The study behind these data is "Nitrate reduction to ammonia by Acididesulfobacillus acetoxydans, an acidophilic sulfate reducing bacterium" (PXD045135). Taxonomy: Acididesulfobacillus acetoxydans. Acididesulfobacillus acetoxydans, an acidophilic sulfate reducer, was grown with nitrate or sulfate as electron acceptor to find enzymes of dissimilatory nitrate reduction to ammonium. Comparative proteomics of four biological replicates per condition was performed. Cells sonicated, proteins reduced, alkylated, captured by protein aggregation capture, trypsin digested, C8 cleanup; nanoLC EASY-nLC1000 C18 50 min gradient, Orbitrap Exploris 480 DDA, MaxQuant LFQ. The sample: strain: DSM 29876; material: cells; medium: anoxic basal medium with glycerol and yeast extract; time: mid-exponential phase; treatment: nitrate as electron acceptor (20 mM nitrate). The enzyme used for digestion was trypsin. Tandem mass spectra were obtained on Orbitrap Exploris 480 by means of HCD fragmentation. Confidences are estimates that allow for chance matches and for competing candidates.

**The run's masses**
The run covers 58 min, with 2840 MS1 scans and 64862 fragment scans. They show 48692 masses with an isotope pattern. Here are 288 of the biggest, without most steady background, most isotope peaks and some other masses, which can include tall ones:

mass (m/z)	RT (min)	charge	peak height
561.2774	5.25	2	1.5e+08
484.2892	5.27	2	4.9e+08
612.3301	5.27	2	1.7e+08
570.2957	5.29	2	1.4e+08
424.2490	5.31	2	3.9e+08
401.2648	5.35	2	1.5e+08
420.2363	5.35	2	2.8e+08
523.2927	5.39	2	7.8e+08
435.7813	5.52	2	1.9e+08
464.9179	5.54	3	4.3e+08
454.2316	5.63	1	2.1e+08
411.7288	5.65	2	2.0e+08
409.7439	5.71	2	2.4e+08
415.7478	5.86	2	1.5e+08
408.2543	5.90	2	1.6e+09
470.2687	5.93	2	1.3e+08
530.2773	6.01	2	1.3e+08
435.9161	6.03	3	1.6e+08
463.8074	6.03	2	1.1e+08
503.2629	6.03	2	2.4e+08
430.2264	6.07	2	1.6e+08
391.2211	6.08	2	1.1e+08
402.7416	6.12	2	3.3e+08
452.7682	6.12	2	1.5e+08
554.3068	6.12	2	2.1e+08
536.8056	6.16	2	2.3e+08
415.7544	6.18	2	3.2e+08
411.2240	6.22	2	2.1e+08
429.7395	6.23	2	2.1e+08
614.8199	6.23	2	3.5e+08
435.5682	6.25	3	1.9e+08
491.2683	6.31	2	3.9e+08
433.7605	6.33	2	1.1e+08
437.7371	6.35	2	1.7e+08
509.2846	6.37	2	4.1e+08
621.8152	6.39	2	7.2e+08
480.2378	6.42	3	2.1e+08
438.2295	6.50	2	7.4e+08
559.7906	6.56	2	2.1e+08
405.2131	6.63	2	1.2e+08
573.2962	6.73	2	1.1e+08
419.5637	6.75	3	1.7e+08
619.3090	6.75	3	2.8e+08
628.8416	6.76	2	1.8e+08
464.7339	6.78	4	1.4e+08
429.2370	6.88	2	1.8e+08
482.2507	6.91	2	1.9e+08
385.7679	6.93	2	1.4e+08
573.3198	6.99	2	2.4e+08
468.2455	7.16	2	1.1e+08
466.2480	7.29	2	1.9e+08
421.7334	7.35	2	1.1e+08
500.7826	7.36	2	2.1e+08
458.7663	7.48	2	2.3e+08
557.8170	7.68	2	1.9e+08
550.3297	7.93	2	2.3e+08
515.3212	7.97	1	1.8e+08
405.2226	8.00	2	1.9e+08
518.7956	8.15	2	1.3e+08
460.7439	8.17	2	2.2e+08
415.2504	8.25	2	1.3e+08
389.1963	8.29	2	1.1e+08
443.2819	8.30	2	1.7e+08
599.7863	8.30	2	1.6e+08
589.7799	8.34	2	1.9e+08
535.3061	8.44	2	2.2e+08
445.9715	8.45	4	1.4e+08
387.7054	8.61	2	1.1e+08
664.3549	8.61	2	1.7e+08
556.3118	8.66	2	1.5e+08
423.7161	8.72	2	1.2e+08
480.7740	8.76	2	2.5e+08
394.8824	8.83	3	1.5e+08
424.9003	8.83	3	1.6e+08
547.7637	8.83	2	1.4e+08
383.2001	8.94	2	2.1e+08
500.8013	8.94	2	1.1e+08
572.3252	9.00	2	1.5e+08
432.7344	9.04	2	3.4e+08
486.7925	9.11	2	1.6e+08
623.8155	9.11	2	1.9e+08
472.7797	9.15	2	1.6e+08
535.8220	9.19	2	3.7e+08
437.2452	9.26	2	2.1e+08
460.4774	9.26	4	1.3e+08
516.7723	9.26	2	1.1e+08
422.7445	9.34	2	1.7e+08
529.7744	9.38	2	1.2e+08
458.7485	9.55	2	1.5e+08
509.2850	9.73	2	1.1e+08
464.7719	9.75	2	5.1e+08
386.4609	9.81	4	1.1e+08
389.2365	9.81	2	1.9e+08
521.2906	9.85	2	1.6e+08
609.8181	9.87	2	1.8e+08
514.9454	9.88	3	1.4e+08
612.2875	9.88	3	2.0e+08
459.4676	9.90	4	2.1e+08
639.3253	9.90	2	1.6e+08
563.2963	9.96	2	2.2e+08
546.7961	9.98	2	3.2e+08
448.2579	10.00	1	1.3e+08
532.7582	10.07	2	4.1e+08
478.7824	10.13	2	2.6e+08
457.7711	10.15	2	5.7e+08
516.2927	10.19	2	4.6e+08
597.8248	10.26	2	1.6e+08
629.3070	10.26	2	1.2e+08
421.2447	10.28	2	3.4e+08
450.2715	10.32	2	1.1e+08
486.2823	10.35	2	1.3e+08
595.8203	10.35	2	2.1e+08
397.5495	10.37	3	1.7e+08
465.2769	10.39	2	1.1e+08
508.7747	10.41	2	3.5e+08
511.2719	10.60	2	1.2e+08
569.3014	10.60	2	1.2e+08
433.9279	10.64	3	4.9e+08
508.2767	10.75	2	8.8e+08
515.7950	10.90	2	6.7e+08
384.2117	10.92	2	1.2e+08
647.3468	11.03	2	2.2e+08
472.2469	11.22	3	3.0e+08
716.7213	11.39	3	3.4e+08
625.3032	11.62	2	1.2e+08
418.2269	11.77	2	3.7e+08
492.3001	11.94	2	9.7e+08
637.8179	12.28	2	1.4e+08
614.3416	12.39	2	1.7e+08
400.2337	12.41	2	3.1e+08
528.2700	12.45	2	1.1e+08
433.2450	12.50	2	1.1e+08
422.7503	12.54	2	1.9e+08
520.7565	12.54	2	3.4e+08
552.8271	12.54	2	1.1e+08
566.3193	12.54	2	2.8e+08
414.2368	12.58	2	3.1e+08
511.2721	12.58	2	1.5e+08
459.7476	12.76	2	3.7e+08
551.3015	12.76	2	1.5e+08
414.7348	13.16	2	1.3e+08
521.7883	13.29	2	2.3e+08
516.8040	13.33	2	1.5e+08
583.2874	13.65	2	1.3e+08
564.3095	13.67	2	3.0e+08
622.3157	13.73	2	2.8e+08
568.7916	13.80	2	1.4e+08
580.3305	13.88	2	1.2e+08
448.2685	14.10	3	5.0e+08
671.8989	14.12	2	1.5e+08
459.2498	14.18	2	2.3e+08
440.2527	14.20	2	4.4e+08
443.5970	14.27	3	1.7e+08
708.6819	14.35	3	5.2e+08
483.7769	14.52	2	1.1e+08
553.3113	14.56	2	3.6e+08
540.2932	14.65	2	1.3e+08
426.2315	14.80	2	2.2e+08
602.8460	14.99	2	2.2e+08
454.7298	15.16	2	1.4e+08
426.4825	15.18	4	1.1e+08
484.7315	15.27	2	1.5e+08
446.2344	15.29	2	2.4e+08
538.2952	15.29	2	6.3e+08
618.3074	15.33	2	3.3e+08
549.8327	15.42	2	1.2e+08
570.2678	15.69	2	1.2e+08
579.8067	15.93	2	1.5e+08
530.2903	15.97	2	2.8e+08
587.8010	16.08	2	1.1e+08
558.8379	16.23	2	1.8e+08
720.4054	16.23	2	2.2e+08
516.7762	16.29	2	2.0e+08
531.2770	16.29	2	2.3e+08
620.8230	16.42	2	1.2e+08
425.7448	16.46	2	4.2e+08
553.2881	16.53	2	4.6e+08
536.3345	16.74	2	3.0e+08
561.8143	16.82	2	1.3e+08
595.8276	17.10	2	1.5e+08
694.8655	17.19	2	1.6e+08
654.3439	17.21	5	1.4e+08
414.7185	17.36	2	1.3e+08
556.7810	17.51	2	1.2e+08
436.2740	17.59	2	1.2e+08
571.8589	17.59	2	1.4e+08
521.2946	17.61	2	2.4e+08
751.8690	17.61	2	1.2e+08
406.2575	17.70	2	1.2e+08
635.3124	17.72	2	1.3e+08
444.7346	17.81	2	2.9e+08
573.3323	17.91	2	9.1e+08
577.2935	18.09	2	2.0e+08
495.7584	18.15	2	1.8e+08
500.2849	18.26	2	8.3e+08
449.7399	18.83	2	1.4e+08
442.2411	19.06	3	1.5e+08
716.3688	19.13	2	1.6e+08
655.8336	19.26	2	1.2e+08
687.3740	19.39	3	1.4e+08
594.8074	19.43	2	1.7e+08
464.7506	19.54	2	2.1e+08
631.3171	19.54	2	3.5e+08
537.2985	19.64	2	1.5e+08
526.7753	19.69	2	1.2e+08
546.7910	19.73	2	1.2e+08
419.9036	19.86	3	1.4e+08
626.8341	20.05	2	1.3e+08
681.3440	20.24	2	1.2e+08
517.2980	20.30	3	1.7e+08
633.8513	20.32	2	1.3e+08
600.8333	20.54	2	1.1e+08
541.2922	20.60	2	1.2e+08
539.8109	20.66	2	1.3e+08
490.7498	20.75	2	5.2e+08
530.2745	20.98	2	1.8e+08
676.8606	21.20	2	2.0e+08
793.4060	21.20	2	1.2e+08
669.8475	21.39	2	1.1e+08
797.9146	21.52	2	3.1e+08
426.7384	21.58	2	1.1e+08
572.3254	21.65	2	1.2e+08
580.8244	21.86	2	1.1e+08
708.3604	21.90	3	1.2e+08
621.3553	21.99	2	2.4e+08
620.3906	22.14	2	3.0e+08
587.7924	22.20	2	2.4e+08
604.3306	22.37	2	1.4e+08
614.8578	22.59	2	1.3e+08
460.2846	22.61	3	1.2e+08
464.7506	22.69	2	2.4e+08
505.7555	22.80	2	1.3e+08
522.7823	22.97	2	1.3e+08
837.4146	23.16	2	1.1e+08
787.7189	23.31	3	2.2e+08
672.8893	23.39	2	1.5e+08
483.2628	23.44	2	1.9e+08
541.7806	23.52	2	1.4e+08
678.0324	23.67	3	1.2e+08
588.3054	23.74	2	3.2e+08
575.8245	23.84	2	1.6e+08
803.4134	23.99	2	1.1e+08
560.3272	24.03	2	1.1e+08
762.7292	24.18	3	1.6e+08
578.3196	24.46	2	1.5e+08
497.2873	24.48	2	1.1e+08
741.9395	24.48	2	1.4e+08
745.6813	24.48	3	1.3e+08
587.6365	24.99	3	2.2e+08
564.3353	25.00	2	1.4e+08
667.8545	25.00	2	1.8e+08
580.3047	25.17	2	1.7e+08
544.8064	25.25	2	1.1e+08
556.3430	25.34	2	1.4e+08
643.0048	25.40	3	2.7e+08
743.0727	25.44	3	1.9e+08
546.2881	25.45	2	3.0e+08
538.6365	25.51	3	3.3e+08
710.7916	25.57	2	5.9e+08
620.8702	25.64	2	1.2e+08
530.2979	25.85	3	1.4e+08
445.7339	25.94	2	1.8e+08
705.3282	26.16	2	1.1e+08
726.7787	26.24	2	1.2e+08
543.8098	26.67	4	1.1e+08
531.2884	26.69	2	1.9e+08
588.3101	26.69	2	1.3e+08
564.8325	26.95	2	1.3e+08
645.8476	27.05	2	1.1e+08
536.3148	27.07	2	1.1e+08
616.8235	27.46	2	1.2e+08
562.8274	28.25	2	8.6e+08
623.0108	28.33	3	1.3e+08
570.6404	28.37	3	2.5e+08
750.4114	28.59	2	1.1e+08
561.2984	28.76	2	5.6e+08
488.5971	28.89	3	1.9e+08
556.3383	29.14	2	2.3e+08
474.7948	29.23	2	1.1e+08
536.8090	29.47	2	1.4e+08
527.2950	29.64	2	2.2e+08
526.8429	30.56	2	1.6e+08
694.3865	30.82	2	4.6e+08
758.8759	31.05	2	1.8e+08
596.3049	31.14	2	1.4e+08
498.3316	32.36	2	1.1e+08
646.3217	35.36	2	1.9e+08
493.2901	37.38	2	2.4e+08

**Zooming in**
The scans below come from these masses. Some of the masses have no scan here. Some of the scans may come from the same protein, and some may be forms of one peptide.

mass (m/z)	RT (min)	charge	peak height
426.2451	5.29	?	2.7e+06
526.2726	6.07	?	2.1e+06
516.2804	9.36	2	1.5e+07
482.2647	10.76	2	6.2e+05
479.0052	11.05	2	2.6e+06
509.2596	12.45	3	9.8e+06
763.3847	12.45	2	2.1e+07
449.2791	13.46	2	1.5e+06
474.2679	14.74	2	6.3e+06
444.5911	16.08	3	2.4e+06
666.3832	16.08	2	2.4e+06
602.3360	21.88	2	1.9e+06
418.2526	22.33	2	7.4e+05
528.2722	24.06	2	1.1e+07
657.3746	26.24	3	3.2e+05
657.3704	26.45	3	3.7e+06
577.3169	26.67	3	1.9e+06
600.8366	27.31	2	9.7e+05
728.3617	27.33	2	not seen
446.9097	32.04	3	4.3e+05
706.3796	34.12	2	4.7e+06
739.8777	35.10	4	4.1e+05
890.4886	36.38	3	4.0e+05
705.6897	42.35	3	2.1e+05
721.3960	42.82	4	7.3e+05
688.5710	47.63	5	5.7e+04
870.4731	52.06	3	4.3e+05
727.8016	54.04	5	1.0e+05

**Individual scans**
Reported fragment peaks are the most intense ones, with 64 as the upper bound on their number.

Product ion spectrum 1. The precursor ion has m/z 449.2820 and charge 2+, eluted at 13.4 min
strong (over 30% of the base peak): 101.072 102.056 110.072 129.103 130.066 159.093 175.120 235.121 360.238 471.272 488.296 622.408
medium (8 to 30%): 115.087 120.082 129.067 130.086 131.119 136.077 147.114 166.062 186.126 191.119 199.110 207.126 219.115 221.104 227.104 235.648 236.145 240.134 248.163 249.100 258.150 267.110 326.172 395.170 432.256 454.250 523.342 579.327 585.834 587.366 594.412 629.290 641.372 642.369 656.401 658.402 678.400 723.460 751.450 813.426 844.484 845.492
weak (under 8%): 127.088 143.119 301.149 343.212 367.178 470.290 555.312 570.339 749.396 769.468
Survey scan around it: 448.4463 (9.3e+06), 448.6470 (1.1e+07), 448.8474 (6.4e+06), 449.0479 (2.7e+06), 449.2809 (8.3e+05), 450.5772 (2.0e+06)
First choice: LRVPGVEK
Certainty: possible, 40%
Ion assignments: {"102.056": "imm. E", "129.103": "y(1)-H2O", "130.086": "y(1)-NH3", "147.114": "y(1)", "523.342": "b(5)", "594.412": "a(6)", "622.408": "b(6)", "751.450": "b(7)"}

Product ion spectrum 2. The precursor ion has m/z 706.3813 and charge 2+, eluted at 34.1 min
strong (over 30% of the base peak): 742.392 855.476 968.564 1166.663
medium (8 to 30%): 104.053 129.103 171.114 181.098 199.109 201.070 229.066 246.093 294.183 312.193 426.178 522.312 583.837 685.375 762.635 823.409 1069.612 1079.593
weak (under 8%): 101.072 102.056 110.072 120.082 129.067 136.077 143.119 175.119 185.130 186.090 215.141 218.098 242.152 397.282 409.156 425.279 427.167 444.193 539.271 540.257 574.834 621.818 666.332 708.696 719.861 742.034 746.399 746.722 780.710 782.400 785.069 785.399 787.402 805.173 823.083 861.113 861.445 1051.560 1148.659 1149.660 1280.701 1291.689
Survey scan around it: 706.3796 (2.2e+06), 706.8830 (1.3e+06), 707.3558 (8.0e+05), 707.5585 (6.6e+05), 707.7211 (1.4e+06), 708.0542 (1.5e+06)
First choice: MNPTLLGYTFVR
Certainty: confident, 99%
Ion assignments: {"104.053": "imm. M", "120.082": "imm. F", "136.077": "imm. Y", "143.119": "internal LG-CO", "171.114": "internal LG", "175.119": "y(1)", "181.098": "internal PT-H2O", "199.109": "internal PT", "215.141": "internal TL", "218.098": "a(2)", "229.066": "b(2)-NH3", "246.093": "b(2)", "294.183": "internal PTL-H2O", "312.193": "internal PTL", "425.279": "internal PTLL", "426.178": "b(4)-H2O", "427.167": "b(4)-NH3", "444.193": "b(4)", "522.312": "y(4)", "539.271": "b(5)-H2O", "540.257": "b(5)-NH3", "574.834": "y(10)-H2O^2", "583.837": "y(10)^2", "685.375": "y(5)", "742.392": "y(6)", "855.476": "y(7)", "968.564": "y(8)", "1069.612": "y(9)", "1148.659": "y(10)-H2O", "1149.660": "y(10)-H2O M+1", "1166.663": "y(10)", "1280.701": "y(11)"}

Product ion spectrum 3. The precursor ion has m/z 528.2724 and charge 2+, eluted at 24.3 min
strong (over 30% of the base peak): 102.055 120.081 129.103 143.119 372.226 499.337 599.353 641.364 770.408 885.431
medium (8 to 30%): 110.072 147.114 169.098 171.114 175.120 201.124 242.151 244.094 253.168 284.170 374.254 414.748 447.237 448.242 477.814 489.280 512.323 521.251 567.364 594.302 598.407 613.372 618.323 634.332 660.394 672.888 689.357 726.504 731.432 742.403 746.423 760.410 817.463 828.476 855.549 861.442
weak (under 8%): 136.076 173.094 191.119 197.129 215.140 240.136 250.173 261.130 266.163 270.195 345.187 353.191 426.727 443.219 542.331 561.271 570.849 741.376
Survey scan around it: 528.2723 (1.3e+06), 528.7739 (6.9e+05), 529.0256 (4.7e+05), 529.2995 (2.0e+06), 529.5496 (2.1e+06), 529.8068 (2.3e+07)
First choice: GIGSFFYHK
Certainty: confident, 99%
Ion assignments: {"110.072": "imm. H", "120.081": "imm. F", "129.103": "y(1)-H2O", "136.076": "imm. Y", "143.119": "a(2)", "147.114": "y(1)", "171.114": "b(2)", "266.163": "y(2)-H2O", "284.170": "y(2)", "443.219": "y(7)^2", "447.237": "y(3)", "594.302": "y(4)", "741.376": "y(5)", "885.431": "y(7)"}
Another precursor seems to contribute: IPSAQHLAFSAETAAEDARK, 4+, precursor 529.03. Ions: y(3) 374.254, y(4) 489.280, y(5) 618.323, b(6) 634.332, y(6) 689.357, y(8) 861.442

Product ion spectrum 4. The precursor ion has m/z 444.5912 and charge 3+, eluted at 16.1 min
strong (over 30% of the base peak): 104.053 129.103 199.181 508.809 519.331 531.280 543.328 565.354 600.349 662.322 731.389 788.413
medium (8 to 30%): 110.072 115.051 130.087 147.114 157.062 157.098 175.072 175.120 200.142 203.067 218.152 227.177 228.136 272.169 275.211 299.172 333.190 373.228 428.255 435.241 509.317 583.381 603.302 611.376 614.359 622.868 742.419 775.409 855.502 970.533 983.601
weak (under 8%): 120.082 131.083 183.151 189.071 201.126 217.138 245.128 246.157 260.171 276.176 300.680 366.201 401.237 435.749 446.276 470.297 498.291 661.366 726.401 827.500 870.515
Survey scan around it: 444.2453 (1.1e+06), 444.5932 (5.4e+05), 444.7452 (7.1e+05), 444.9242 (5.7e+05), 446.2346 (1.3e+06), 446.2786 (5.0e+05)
First choice: SDIMRPIPFKK
Certainty: confident, 99%
Ion assignments: {"104.053": "imm. M", "120.082": "imm. F", "129.103": "y(1)-H2O", "130.087": "y(1)-NH3", "147.114": "y(1)", "175.072": "a(2)", "203.067": "b(2)", "260.171": "y(4)^2", "275.211": "y(2)", "373.228": "internal PFK", "401.237": "internal IMR", "498.291": "internal IMRP", "508.809": "y(8)^2", "519.331": "y(4)", "565.354": "y(9)^2", "603.302": "b(5)", "614.359": "y(10)-NH3^2", "622.868": "y(10)^2"}
Another precursor seems to contribute: VGMGPLSAR, 2+, precursor 444.24. Ions: b(2) 157.098, y(1) 175.120, y(2) 246.157, y(3) 333.190, y(4) 446.276, y(5) 543.328, y(6) 600.349, y(7) 731.389, y(8) 788.413

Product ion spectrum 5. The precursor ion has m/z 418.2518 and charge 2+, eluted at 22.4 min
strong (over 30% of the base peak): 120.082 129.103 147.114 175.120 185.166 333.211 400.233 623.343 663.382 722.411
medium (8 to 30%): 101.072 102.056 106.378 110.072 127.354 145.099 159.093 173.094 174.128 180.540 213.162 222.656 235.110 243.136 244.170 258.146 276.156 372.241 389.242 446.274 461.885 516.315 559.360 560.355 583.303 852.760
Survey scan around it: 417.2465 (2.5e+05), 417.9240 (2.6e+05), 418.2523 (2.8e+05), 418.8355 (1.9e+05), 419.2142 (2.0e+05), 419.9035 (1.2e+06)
First choice: IVSFLEK
Certainty: confident, 99%
Ion assignments: {"102.056": "imm. E", "120.082": "imm. F", "129.103": "y(1)-H2O", "147.114": "y(1)", "185.166": "a(2)", "213.162": "b(2)", "235.110": "internal SF", "243.136": "internal LE", "258.146": "y(2)-H2O", "276.156": "y(2)", "389.242": "y(3)", "560.355": "b(5)", "623.343": "y(5)", "722.411": "y(6)"}

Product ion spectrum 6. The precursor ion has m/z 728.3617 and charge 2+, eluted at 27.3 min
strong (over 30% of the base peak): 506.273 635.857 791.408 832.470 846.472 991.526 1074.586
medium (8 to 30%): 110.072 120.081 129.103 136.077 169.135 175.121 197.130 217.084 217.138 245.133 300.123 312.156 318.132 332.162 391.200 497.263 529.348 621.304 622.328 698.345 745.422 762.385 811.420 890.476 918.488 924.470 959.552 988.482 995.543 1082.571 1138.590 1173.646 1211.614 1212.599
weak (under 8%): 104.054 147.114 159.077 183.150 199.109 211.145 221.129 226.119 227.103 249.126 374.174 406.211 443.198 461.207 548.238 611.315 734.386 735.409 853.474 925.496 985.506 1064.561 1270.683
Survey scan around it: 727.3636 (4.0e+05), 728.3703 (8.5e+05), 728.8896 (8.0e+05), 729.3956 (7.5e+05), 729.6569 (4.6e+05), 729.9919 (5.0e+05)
First choice: TDTFTVGIDAPYR
Certainty: confident, 99%
Ion assignments: {"120.081": "imm. F", "136.077": "imm. Y", "175.121": "y(1)", "217.084": "b(2)", "300.123": "b(3)-H2O", "318.132": "b(3)", "332.162": "internal APY", "506.273": "y(4)", "548.238": "b(5)-H2O", "611.315": "y(11)-H2O^2", "621.304": "y(5)", "734.386": "y(6)", "791.408": "y(7)", "890.476": "y(8)", "991.526": "y(9)", "1138.590": "y(10)"}
Another precursor seems to contribute: GEPVDITTDGLLAR, 2+, precursor 728.89. Ions: y(5) 529.348, y(7) 745.422, y(8) 846.472, y(9) 959.552, y(10) 1074.586, y(11) 1173.646, b(12) 1211.614

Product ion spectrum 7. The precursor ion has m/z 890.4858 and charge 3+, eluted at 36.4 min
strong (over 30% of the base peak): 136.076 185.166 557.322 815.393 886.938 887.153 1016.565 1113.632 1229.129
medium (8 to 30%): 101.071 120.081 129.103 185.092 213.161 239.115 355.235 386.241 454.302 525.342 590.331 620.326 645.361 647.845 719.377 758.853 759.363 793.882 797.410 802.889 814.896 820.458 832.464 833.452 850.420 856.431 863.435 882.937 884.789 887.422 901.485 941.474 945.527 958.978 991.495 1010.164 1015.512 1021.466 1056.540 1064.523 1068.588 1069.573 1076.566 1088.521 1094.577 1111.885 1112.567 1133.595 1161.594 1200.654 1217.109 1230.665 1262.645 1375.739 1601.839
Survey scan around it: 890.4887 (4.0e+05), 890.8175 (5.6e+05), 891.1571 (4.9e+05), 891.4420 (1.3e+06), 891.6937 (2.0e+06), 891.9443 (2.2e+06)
First choice: IVSFLEKNHPEIEGMLLEVSQTR
Certainty: probable, 90%
Ion assignments: {"101.071": "imm. Q", "120.081": "imm. F", "185.166": "a(2)", "213.161": "b(2)", "590.331": "y(5)", "647.845": "b(11)^2", "719.377": "y(6)", "797.410": "b(14)^2", "832.464": "y(7)", "884.789": "p-NH3^3", "945.527": "y(8)", "1068.588": "b(9)", "1076.566": "y(9)", "1133.595": "y(10)", "1229.129": "y(21)^2", "1262.645": "y(11)", "1375.739": "y(12)", "1601.839": "y(14)"}
Another precursor seems to contribute: LIQVAGPAGEGTYVLSPPVASYLPAAK, 3+, precursor 890.50. Ions: b(3) 355.235, y(4) 386.241, b(4) 454.302, b(5) 525.342, y(8) 820.458, y(11) 1113.632

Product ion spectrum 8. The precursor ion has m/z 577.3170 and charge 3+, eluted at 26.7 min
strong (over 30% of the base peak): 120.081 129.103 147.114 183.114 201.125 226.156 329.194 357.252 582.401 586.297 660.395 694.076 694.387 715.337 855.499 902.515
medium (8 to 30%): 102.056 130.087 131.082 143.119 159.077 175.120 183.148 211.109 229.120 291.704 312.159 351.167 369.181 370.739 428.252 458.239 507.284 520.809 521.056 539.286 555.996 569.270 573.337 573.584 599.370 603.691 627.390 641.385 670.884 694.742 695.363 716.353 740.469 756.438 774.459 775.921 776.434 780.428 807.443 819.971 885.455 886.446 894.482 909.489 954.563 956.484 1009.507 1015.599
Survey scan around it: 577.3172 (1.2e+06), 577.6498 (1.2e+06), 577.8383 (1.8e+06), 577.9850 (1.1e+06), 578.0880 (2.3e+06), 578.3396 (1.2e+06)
First choice: KGVLQTFAGLEQEPGR
Certainty: confident, 99%
Ion assignments: {"102.056": "imm. E", "120.081": "imm. F", "175.120": "y(1)", "329.194": "y(3)", "458.239": "y(4)", "569.270": "y(5)-NH3", "586.297": "y(5)", "627.390": "b(6)", "715.337": "y(6)", "756.438": "b(7)-H2O", "774.459": "b(7)", "885.455": "y(8)", "902.515": "b(9)", "956.484": "y(9)", "1015.599": "b(10)"}

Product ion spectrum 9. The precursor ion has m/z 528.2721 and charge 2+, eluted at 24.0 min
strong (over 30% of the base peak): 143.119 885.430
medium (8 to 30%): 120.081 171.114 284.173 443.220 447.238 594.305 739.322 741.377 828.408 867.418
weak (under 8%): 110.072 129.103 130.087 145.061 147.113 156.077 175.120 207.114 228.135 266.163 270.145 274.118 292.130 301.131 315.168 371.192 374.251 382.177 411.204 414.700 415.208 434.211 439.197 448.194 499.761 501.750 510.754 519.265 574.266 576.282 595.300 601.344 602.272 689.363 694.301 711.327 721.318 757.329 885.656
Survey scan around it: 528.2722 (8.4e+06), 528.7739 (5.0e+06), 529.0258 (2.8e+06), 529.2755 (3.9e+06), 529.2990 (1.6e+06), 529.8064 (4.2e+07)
Same precursor as scan 3 and at about the same time. The peaks in common include that scan's b(2), y(1), y(2), y(3), y(4), y(5), y(7) and y(7)^2.
First choice: GIGSFFYHK
Certainty: confident, 99%
Ion assignments: {"110.072": "imm. H", "120.081": "imm. F", "129.103": "y(1)-H2O", "130.087": "y(1)-NH3", "143.119": "a(2)", "145.061": "internal GS", "147.113": "y(1)", "171.114": "b(2)", "228.135": "b(3)", "266.163": "y(2)-H2O", "274.118": "internal GSF-H2O", "284.173": "y(2)", "292.130": "internal GSF", "301.131": "internal YH", "315.168": "b(4)", "371.192": "y(5)^2", "382.177": "internal SFF", "434.211": "y(7)-H2O^2", "439.197": "internal GSFF", "443.220": "y(7)^2", "447.238": "y(3)", "499.761": "y(8)^2", "519.265": "p-H2O^2", "594.305": "y(4)", "741.377": "y(5)", "828.408": "y(6)", "867.418": "y(7)-H2O", "885.430": "y(7)"}

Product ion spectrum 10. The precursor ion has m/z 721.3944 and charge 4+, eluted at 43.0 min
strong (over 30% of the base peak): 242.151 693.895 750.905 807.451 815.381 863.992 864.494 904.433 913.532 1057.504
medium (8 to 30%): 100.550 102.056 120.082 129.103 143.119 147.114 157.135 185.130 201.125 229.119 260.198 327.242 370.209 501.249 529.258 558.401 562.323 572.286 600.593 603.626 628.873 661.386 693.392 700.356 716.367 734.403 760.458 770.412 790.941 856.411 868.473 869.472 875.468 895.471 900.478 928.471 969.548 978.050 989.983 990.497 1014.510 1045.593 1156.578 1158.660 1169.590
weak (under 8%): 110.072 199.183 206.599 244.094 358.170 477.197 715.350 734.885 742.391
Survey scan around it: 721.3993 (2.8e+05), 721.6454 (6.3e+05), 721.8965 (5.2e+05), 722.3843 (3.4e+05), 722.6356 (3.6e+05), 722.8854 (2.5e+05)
First choice: LQQMAQDLEVLLDEGEAGRIDLGKLK
Certainty: confident, 99%
Ion assignments: {"102.056": "imm. E", "129.103": "y(1)-H2O", "147.114": "y(1)", "201.125": "internal DL-CO", "229.119": "internal DL", "242.151": "b(2)", "244.094": "internal QD", "260.198": "y(2)", "370.209": "b(3)", "501.249": "b(4)", "558.401": "y(5)", "572.286": "b(5)", "628.873": "y(12)^2", "693.392": "y(13)^2", "693.895": "y(13)^2 M+1", "700.356": "b(6)", "742.391": "y(14)-NH3^2", "750.905": "y(14)^2", "807.451": "y(15)^2", "815.381": "b(7)", "863.992": "y(16)^2", "864.494": "y(16)^2 M+1", "913.532": "y(17)^2", "928.471": "b(8)", "969.548": "y(18)-NH3^2", "978.050": "y(18)^2", "1057.504": "b(9)", "1156.578": "b(10)"}

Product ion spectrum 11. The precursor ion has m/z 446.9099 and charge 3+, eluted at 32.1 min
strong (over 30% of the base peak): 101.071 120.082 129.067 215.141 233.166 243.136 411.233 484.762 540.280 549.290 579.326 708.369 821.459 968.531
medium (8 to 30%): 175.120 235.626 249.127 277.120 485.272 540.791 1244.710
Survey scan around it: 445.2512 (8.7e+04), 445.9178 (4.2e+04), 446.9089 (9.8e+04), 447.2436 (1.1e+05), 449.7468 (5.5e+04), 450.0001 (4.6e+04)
First choice: GAIEFLEEFKR
Certainty: confident, 99%
Ion assignments: {"101.071": "a(2)", "120.082": "imm. F", "129.067": "b(2)", "175.120": "y(1)", "215.141": "internal IE-CO", "243.136": "internal IE", "249.127": "internal EF-CO", "277.120": "internal EF", "411.233": "y(6)^2", "484.762": "y(7)^2", "540.280": "y(8)-H2O^2", "549.290": "y(8)^2", "579.326": "y(4)", "708.369": "y(5)", "821.459": "y(6)", "968.531": "y(7)"}

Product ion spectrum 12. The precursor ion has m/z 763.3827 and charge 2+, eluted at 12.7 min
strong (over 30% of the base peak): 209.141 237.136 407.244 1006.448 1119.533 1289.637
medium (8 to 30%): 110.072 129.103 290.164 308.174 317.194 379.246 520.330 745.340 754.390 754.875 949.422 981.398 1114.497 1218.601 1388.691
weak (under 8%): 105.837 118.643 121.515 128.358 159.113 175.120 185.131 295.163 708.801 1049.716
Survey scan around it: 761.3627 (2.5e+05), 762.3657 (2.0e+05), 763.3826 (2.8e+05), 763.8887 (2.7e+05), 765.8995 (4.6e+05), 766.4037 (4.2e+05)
First choice: HVAVIGGGNSAMDAAR
Certainty: confident, 99%
Ion assignments: {"110.072": "imm. H", "175.120": "y(1)", "209.141": "a(2)", "237.136": "b(2)", "290.164": "b(3)-H2O", "308.174": "b(3)", "317.194": "y(3)", "379.246": "a(4)", "407.244": "b(4)", "520.330": "b(5)", "754.390": "p-H2O^2", "754.875": "p-NH3^2", "949.422": "y(10)", "1006.448": "y(11)", "1119.533": "y(12)", "1218.601": "y(13)", "1289.637": "y(14)", "1388.691": "y(15)"}

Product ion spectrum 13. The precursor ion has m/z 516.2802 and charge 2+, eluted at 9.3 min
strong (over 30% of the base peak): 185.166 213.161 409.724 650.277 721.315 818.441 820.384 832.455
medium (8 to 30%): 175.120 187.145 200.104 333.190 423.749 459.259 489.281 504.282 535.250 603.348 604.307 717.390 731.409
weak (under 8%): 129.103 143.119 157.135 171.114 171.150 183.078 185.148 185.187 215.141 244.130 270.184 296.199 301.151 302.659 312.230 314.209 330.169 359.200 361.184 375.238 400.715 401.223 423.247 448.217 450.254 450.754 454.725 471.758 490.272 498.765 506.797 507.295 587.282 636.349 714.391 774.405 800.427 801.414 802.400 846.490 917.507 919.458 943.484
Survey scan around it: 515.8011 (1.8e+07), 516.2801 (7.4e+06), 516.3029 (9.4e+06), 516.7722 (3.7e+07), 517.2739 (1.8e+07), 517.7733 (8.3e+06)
First choice: AQTQVELSR
Certainty: probable, 90%
Ion assignments: {"175.120": "y(1)", "183.078": "b(2)-NH3", "200.104": "b(2)", "244.130": "y(4)-NH3^2", "301.151": "b(3)", "375.238": "y(3)", "471.758": "y(8)-H2O^2", "504.282": "y(4)", "603.348": "y(5)", "731.409": "y(6)", "832.455": "y(7)", "943.484": "y(8)-NH3"}
Another precursor seems to contribute: LVVADSDSAR, 2+, precursor 516.77. Ions: b(2) 213.161, b(3) 312.230, y(3) 333.190, y(4) 448.217, y(5) 535.250, y(6) 650.277, y(7) 721.315, y(8) 820.384, y(9) 919.458

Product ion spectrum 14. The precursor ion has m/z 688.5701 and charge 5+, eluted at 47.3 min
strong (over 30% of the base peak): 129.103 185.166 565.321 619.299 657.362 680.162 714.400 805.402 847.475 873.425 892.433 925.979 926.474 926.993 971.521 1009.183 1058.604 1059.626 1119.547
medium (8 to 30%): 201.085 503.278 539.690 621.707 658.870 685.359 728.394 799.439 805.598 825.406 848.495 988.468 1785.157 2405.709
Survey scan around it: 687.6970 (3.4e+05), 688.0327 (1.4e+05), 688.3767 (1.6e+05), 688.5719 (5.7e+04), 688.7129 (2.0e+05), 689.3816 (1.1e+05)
First choice: no reliable match

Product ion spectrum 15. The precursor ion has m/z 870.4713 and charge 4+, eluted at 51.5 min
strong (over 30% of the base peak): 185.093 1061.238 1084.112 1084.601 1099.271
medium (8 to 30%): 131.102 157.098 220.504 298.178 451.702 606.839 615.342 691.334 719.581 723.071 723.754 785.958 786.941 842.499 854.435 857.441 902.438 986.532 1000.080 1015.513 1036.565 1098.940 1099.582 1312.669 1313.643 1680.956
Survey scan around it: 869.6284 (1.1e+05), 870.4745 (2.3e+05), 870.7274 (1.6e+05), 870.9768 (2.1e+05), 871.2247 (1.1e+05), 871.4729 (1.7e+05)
First choice: SPLPEAGRFEDIPADTVLTAIGEQVDRELLVK
Certainty: possible, 60%
Ion assignments: {"157.098": "a(2)", "185.093": "b(2)", "298.178": "b(3)", "723.071": "y(20)^3", "785.958": "y(14)^2", "842.499": "y(15)^2", "1000.080": "y(18)^2", "1061.238": "y(29)^3", "1084.112": "y(20)^2", "1098.940": "y(30)^3", "1099.271": "y(30)^3 M+1", "1312.669": "b(12)"}

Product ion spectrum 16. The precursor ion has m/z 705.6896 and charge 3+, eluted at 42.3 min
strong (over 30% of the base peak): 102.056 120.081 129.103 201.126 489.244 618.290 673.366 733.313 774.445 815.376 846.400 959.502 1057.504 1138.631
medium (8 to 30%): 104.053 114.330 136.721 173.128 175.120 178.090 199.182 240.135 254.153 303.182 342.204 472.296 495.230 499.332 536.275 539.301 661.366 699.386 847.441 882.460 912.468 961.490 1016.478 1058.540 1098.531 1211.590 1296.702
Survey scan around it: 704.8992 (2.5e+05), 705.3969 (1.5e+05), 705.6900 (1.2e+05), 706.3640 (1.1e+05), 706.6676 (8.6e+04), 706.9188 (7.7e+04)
First choice: LQQMAQDLEVLLDEGEAGR
Certainty: probable, 90%
Ion assignments: {"102.056": "imm. E", "104.053": "imm. M", "175.120": "y(1)", "303.182": "y(3)", "342.204": "internal LEV", "489.244": "y(5)", "618.290": "y(6)", "733.313": "y(7)", "815.376": "b(7)", "846.400": "y(8)", "1057.504": "b(9)"}

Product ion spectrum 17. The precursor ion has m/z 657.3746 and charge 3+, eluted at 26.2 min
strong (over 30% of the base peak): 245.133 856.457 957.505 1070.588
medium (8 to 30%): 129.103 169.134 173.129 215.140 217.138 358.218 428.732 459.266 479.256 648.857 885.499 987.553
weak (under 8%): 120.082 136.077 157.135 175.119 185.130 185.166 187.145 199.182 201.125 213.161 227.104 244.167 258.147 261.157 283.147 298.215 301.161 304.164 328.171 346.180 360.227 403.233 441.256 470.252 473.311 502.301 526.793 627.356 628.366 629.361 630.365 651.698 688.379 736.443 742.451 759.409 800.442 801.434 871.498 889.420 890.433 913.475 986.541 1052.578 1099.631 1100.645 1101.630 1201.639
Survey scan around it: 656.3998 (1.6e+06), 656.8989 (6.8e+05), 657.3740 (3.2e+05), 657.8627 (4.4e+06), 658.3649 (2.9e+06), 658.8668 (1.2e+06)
First choice: SLGLADRDQVDILIKGEK
Certainty: possible, 60%
Ion assignments: {"129.103": "y(1)-H2O", "173.129": "a(2)", "201.125": "b(2)", "258.147": "b(3)", "628.366": "y(17)^3", "629.361": "y(11)^2", "651.698": "p-NH3^3", "800.442": "y(14)^2", "885.499": "y(16)^2"}
Another precursor seems to contribute: LMLTPEQVVER, 2+, precursor 657.86. Ions: y(1) 175.119, b(2) 245.133, y(2) 304.164, b(3) 358.218, y(3) 403.233, b(4) 459.266, y(4) 502.301, y(5) 630.365, y(6) 759.409, y(7) 856.457, y(8) 957.505, y(9) 1070.588, y(10) 1201.639

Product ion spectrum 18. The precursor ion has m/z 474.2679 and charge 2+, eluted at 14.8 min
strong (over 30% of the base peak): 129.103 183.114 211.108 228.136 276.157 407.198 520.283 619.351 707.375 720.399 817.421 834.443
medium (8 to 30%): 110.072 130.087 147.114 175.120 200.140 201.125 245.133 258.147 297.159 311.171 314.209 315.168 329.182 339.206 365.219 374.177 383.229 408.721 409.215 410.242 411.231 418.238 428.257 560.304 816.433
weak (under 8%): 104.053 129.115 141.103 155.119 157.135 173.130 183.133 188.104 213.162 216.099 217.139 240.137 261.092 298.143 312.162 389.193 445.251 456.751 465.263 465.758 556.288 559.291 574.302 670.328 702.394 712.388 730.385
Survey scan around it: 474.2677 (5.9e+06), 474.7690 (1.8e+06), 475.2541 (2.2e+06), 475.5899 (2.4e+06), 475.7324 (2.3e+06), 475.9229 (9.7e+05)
First choice: LNTVIMEK
Certainty: confident, 99%
Ion assignments: {"104.053": "imm. M", "129.103": "y(1)-H2O", "130.087": "y(1)-NH3", "147.114": "y(1)", "173.130": "internal TV-CO", "183.114": "internal TV-H2O", "188.104": "internal NT-CO", "200.140": "a(2)", "201.125": "internal TV", "211.108": "b(2)-NH3", "213.162": "internal VI", "216.099": "internal NT", "217.139": "internal IM-CO", "228.136": "b(2)", "245.133": "internal IM", "258.147": "y(2)-H2O", "261.092": "internal ME", "276.157": "y(2)", "297.159": "internal NTV-H2O", "311.171": "b(3)-H2O", "314.209": "internal TVI", "315.168": "internal NTV", "329.182": "b(3)", "374.177": "internal IME", "407.198": "y(3)", "408.721": "y(7)-H2O^2", "409.215": "y(7)-NH3^2", "410.242": "b(4)-H2O", "428.257": "b(4)", "445.251": "internal TVIM", "465.263": "p-H2O^2", "465.758": "p-NH3^2", "520.283": "y(4)", "619.351": "y(5)", "702.394": "y(6)-H2O", "720.399": "y(6)", "816.433": "y(7)-H2O", "817.421": "y(7)-NH3", "834.443": "y(7)"}

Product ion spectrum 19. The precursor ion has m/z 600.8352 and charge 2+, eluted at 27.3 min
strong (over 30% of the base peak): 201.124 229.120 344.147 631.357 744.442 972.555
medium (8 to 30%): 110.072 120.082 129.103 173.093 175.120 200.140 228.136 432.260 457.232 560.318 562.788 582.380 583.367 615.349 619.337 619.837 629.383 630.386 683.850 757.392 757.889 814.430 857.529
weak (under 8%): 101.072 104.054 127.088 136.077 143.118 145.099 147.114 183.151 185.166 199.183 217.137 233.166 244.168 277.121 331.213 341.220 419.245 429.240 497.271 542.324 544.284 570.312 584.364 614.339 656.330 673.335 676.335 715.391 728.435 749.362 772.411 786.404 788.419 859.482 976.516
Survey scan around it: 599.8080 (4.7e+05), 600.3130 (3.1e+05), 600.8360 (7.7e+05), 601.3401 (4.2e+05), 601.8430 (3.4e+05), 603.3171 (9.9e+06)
First choice: DLDLIAQTGVR
Certainty: confident, 99%
Ion assignments: {"101.072": "imm. Q", "175.120": "y(1)", "201.124": "a(2)", "229.120": "b(2)", "331.213": "y(3)", "344.147": "b(3)", "429.240": "a(4)", "432.260": "y(4)", "457.232": "b(4)", "542.324": "a(5)", "560.318": "y(5)", "570.312": "b(5)", "631.357": "y(6)", "744.442": "y(7)", "857.529": "y(8)", "972.555": "y(9)"}
Another precursor seems to contribute: NILMIGPTGVGK, 2+, precursor 600.35. Ions: y(1) 147.114, b(2) 228.136, b(3) 341.220, y(7) 615.349, y(8) 728.435, y(9) 859.482

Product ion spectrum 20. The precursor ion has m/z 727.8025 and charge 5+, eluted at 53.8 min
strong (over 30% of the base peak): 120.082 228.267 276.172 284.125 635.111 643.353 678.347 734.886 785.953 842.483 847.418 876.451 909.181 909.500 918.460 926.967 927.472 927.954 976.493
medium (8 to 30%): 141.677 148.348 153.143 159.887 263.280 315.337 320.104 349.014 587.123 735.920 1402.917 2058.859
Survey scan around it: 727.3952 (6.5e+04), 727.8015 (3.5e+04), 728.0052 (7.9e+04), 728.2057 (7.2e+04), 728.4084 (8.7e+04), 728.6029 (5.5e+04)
First choice: RSPLPEAGRFEDIPADTVLTAIGEQVDRELLVK
Certainty: probable, 90%
Ion assignments: {"120.082": "imm. F", "276.172": "b(5)^2", "284.125": "internal PAD", "643.353": "y(11)^2", "678.347": "b(12)^2", "734.886": "b(13)^2", "785.953": "y(14)^2", "842.483": "y(15)^2", "876.451": "b(16)^2", "909.500": "p^4", "918.460": "b(17)-NH3^2", "926.967": "b(17)^2", "927.472": "b(17)^2 M+1", "976.493": "b(18)^2"}

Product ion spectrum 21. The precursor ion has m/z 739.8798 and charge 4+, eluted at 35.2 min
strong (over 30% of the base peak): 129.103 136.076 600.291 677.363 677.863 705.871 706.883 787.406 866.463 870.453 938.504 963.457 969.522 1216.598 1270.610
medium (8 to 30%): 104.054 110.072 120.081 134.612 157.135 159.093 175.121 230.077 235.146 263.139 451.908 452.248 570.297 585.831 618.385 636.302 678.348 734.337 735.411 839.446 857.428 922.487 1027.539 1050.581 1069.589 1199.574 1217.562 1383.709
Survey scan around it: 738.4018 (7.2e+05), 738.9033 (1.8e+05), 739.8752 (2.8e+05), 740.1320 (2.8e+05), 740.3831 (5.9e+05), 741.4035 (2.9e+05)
First choice: TNLEHVYLGGDALYGPSTVVESIAHGTR
Certainty: probable, 90%
Ion assignments: {"110.072": "imm. H", "136.076": "imm. Y", "175.121": "y(1)", "230.077": "internal GGD", "235.146": "internal VY-CO", "263.139": "internal VY", "451.908": "y(13)^3", "600.291": "b(11)^2", "677.363": "y(13)^2", "677.863": "y(13)^2 M+1", "705.871": "y(14)^2", "787.406": "y(15)^2", "857.428": "b(7)", "870.453": "y(8)", "969.522": "y(9)", "1027.539": "b(9)", "1050.581": "y(10)-H2O", "1199.574": "b(11)", "1270.610": "b(12)", "1383.709": "b(13)"}

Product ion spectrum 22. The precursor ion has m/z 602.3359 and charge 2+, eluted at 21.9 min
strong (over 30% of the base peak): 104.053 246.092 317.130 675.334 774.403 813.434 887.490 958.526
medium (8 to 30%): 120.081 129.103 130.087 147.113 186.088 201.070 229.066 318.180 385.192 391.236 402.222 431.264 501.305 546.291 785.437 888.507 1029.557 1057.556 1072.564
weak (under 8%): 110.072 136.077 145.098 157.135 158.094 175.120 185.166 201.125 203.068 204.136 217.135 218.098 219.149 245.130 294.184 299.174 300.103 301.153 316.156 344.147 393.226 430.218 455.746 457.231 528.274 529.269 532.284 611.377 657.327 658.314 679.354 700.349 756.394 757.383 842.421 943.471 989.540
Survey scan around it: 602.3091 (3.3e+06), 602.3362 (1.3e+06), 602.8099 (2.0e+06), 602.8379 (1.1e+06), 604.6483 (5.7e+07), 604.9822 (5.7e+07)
Relative to scan 4, this peptide measures about 128.09 Da lighter. The peaks in common include scan 4's b(2) and y(1). Shifted by that mass, divided by the ion's charge: scan 4's y(4) to 391.236 (y(3) here), y(9)^2 to 501.305 (y(8)^2 here).
First choice: SDIMRPIPFK
Certainty: confident, 99%
Ion assignments: {"104.053": "imm. M", "120.081": "imm. F", "129.103": "y(1)-H2O", "130.087": "y(1)-NH3", "147.113": "y(1)", "203.068": "b(2)", "294.184": "y(2)", "316.156": "b(3)", "391.236": "y(3)", "455.746": "b(8)^2", "501.305": "y(8)^2", "700.349": "b(6)", "785.437": "a(7)", "813.434": "b(7)", "1029.557": "a(9)", "1057.556": "b(9)"}

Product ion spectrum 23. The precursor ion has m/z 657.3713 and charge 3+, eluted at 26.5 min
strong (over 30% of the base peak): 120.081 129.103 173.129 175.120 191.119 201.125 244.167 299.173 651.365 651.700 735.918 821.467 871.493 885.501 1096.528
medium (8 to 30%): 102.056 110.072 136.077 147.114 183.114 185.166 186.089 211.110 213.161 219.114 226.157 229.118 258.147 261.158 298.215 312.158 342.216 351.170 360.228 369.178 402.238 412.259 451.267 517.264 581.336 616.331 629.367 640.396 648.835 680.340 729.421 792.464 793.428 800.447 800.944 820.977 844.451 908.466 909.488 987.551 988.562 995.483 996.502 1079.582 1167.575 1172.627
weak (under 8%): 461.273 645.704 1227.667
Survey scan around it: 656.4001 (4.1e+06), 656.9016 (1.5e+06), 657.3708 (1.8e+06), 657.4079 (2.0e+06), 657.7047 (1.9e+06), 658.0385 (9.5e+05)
First choice: SLGLADRDQVDILIKGEK
Certainty: likely, 80%
Ion assignments: {"102.056": "imm. E", "129.103": "y(1)-H2O", "147.114": "y(1)", "173.129": "a(2)", "183.114": "b(2)-H2O", "201.125": "b(2)", "258.147": "b(3)", "461.273": "y(4)", "629.367": "y(11)^2", "651.365": "p-H2O^3", "651.700": "p-NH3^3", "800.447": "y(14)^2", "800.944": "y(14)^2 M+1", "885.501": "y(16)^2"}

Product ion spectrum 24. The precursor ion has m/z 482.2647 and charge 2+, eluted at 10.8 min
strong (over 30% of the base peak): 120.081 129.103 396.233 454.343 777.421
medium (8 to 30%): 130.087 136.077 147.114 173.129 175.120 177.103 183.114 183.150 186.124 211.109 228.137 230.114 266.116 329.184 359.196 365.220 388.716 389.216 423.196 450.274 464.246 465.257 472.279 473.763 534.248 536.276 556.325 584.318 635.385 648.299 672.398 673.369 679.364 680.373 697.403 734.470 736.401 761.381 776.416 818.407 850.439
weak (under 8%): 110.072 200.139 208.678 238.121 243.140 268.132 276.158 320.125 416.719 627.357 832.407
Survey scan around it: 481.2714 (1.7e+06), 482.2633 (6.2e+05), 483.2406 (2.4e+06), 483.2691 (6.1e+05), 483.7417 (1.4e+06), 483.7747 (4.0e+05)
Against scan 18, this peptide measures about 15.99 Da heavier. Recurring here: that scan's b(2), b(3), y(1) and y(2). Shifted by that mass: that scan's y(3) to 423.196, y(4) to 536.276, y(6) to 736.401, y(7) to 850.439.
First choice: LNTVIM(ox)EK
Certainty: confident, 99%
Ion assignments: {"129.103": "y(1)-H2O", "130.087": "y(1)-NH3", "147.114": "y(1)", "200.139": "a(2)", "211.109": "b(2)-NH3", "228.137": "b(2)", "276.158": "y(2)", "329.184": "b(3)", "359.196": "y(3)-CH4SO", "416.719": "y(7)-H2O^2", "423.196": "y(3)", "472.279": "y(4)-CH4SO", "536.276": "y(4)", "672.398": "y(6)-CH4SO", "736.401": "y(6)", "850.439": "y(7)"}

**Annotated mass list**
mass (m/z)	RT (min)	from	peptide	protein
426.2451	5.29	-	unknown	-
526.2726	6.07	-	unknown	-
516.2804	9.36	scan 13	AQTQVELSR	Phosphate propanoyltransferase (A0A8S0WGY3)
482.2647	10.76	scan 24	LNTVIM(ox)EK	Phosphate propanoyltransferase (A0A8S0WGY3)
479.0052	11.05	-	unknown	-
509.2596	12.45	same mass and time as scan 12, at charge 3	HVAVIGGGNSAMDAAR	Selenate reductase, YgfK subunit (A0A8S0Y4I8)
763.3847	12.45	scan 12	HVAVIGGGNSAMDAAR	Selenate reductase, YgfK subunit (A0A8S0Y4I8)
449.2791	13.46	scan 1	LRVPGVEK (only a guess)	Selenate reductase, YgfK subunit (A0A8S0Y4I8), if the peptide is right
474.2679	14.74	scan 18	LNTVIMEK	Phosphate propanoyltransferase (A0A8S0WGY3)
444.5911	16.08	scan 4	SDIMRPIPFKK	Selenate reductase, YgfK subunit (A0A8S0Y4I8)
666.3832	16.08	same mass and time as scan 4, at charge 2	SDIMRPIPFKK	Selenate reductase, YgfK subunit (A0A8S0Y4I8)
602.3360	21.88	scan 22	SDIMRPIPFK	Selenate reductase, YgfK subunit (A0A8S0Y4I8)
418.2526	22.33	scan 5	IVSFLEK	Phosphate propanoyltransferase (A0A8S0WGY3)
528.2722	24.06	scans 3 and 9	GIGSFFYHK	Phosphate propanoyltransferase (A0A8S0WGY3)
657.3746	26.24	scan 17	SLGLADRDQVDILIKGEK (uncertain)	Phosphate propanoyltransferase (A0A8S0WGY3), if the peptide is right
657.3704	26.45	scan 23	SLGLADRDQVDILIKGEK (uncertain)	Phosphate propanoyltransferase (A0A8S0WGY3), if the peptide is right
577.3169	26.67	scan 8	KGVLQTFAGLEQEPGR	Selenate reductase, YgfK subunit (A0A8S0Y4I8)
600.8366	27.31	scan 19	DLDLIAQTGVR	Selenate reductase, YgfK subunit (A0A8S0Y4I8)
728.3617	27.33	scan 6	TDTFTVGIDAPYR	Phosphate propanoyltransferase (A0A8S0WGY3)
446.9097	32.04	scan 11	GAIEFLEEFKR	Selenate reductase, YgfK subunit (A0A8S0Y4I8)
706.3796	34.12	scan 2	MNPTLLGYTFVR	Selenate reductase, YgfK subunit (A0A8S0Y4I8)
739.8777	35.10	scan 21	TNLEHVYLGGDALYGPSTVVESIAHGTR	Selenate reductase, YgfK subunit (A0A8S0Y4I8)
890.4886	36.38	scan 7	IVSFLEKNHPEIEGMLLEVSQTR	Phosphate propanoyltransferase (A0A8S0WGY3)
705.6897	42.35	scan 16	LQQMAQDLEVLLDEGEAGR	Selenate reductase, YgfK subunit (A0A8S0Y4I8)
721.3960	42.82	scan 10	LQQMAQDLEVLLDEGEAGRIDLGKLK	Selenate reductase, YgfK subunit (A0A8S0Y4I8)
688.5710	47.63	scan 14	unknown	-
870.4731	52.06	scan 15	SPLPEAGRFEDIPADTVLTAIGEQVDRELLVK (uncertain)	Selenate reductase, YgfK subunit (A0A8S0Y4I8), if the peptide is right
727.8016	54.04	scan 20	RSPLPEAGRFEDIPADTVLTAIGEQVDRELLVK	Selenate reductase, YgfK subunit (A0A8S0Y4I8)

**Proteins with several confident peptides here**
- Scans 2, 4, 8, 10, 11, 12, 16, 19, 20, 21 and 22: 11 peptides of Selenate reductase, YgfK subunit (DEACI_0297, A0A8S0Y4I8). These scans cover residues 2-12, 245-256, 388-413, 613-623, 668-678, 688-703, 772-804, 824-851 and 910-925 of its 1058 residues. Scans 1 and 15 may belong here too.
- Scans 3, 5, 6, 7, 9, 13, 18 and 24: 6 peptides of Phosphate propanoyltransferase (DEACI_1946, A0A8S0WGY3). These scans cover residues 86-107, 317-348 and 395-402 of its 411 residues. Scans 17 and 23 may belong here too.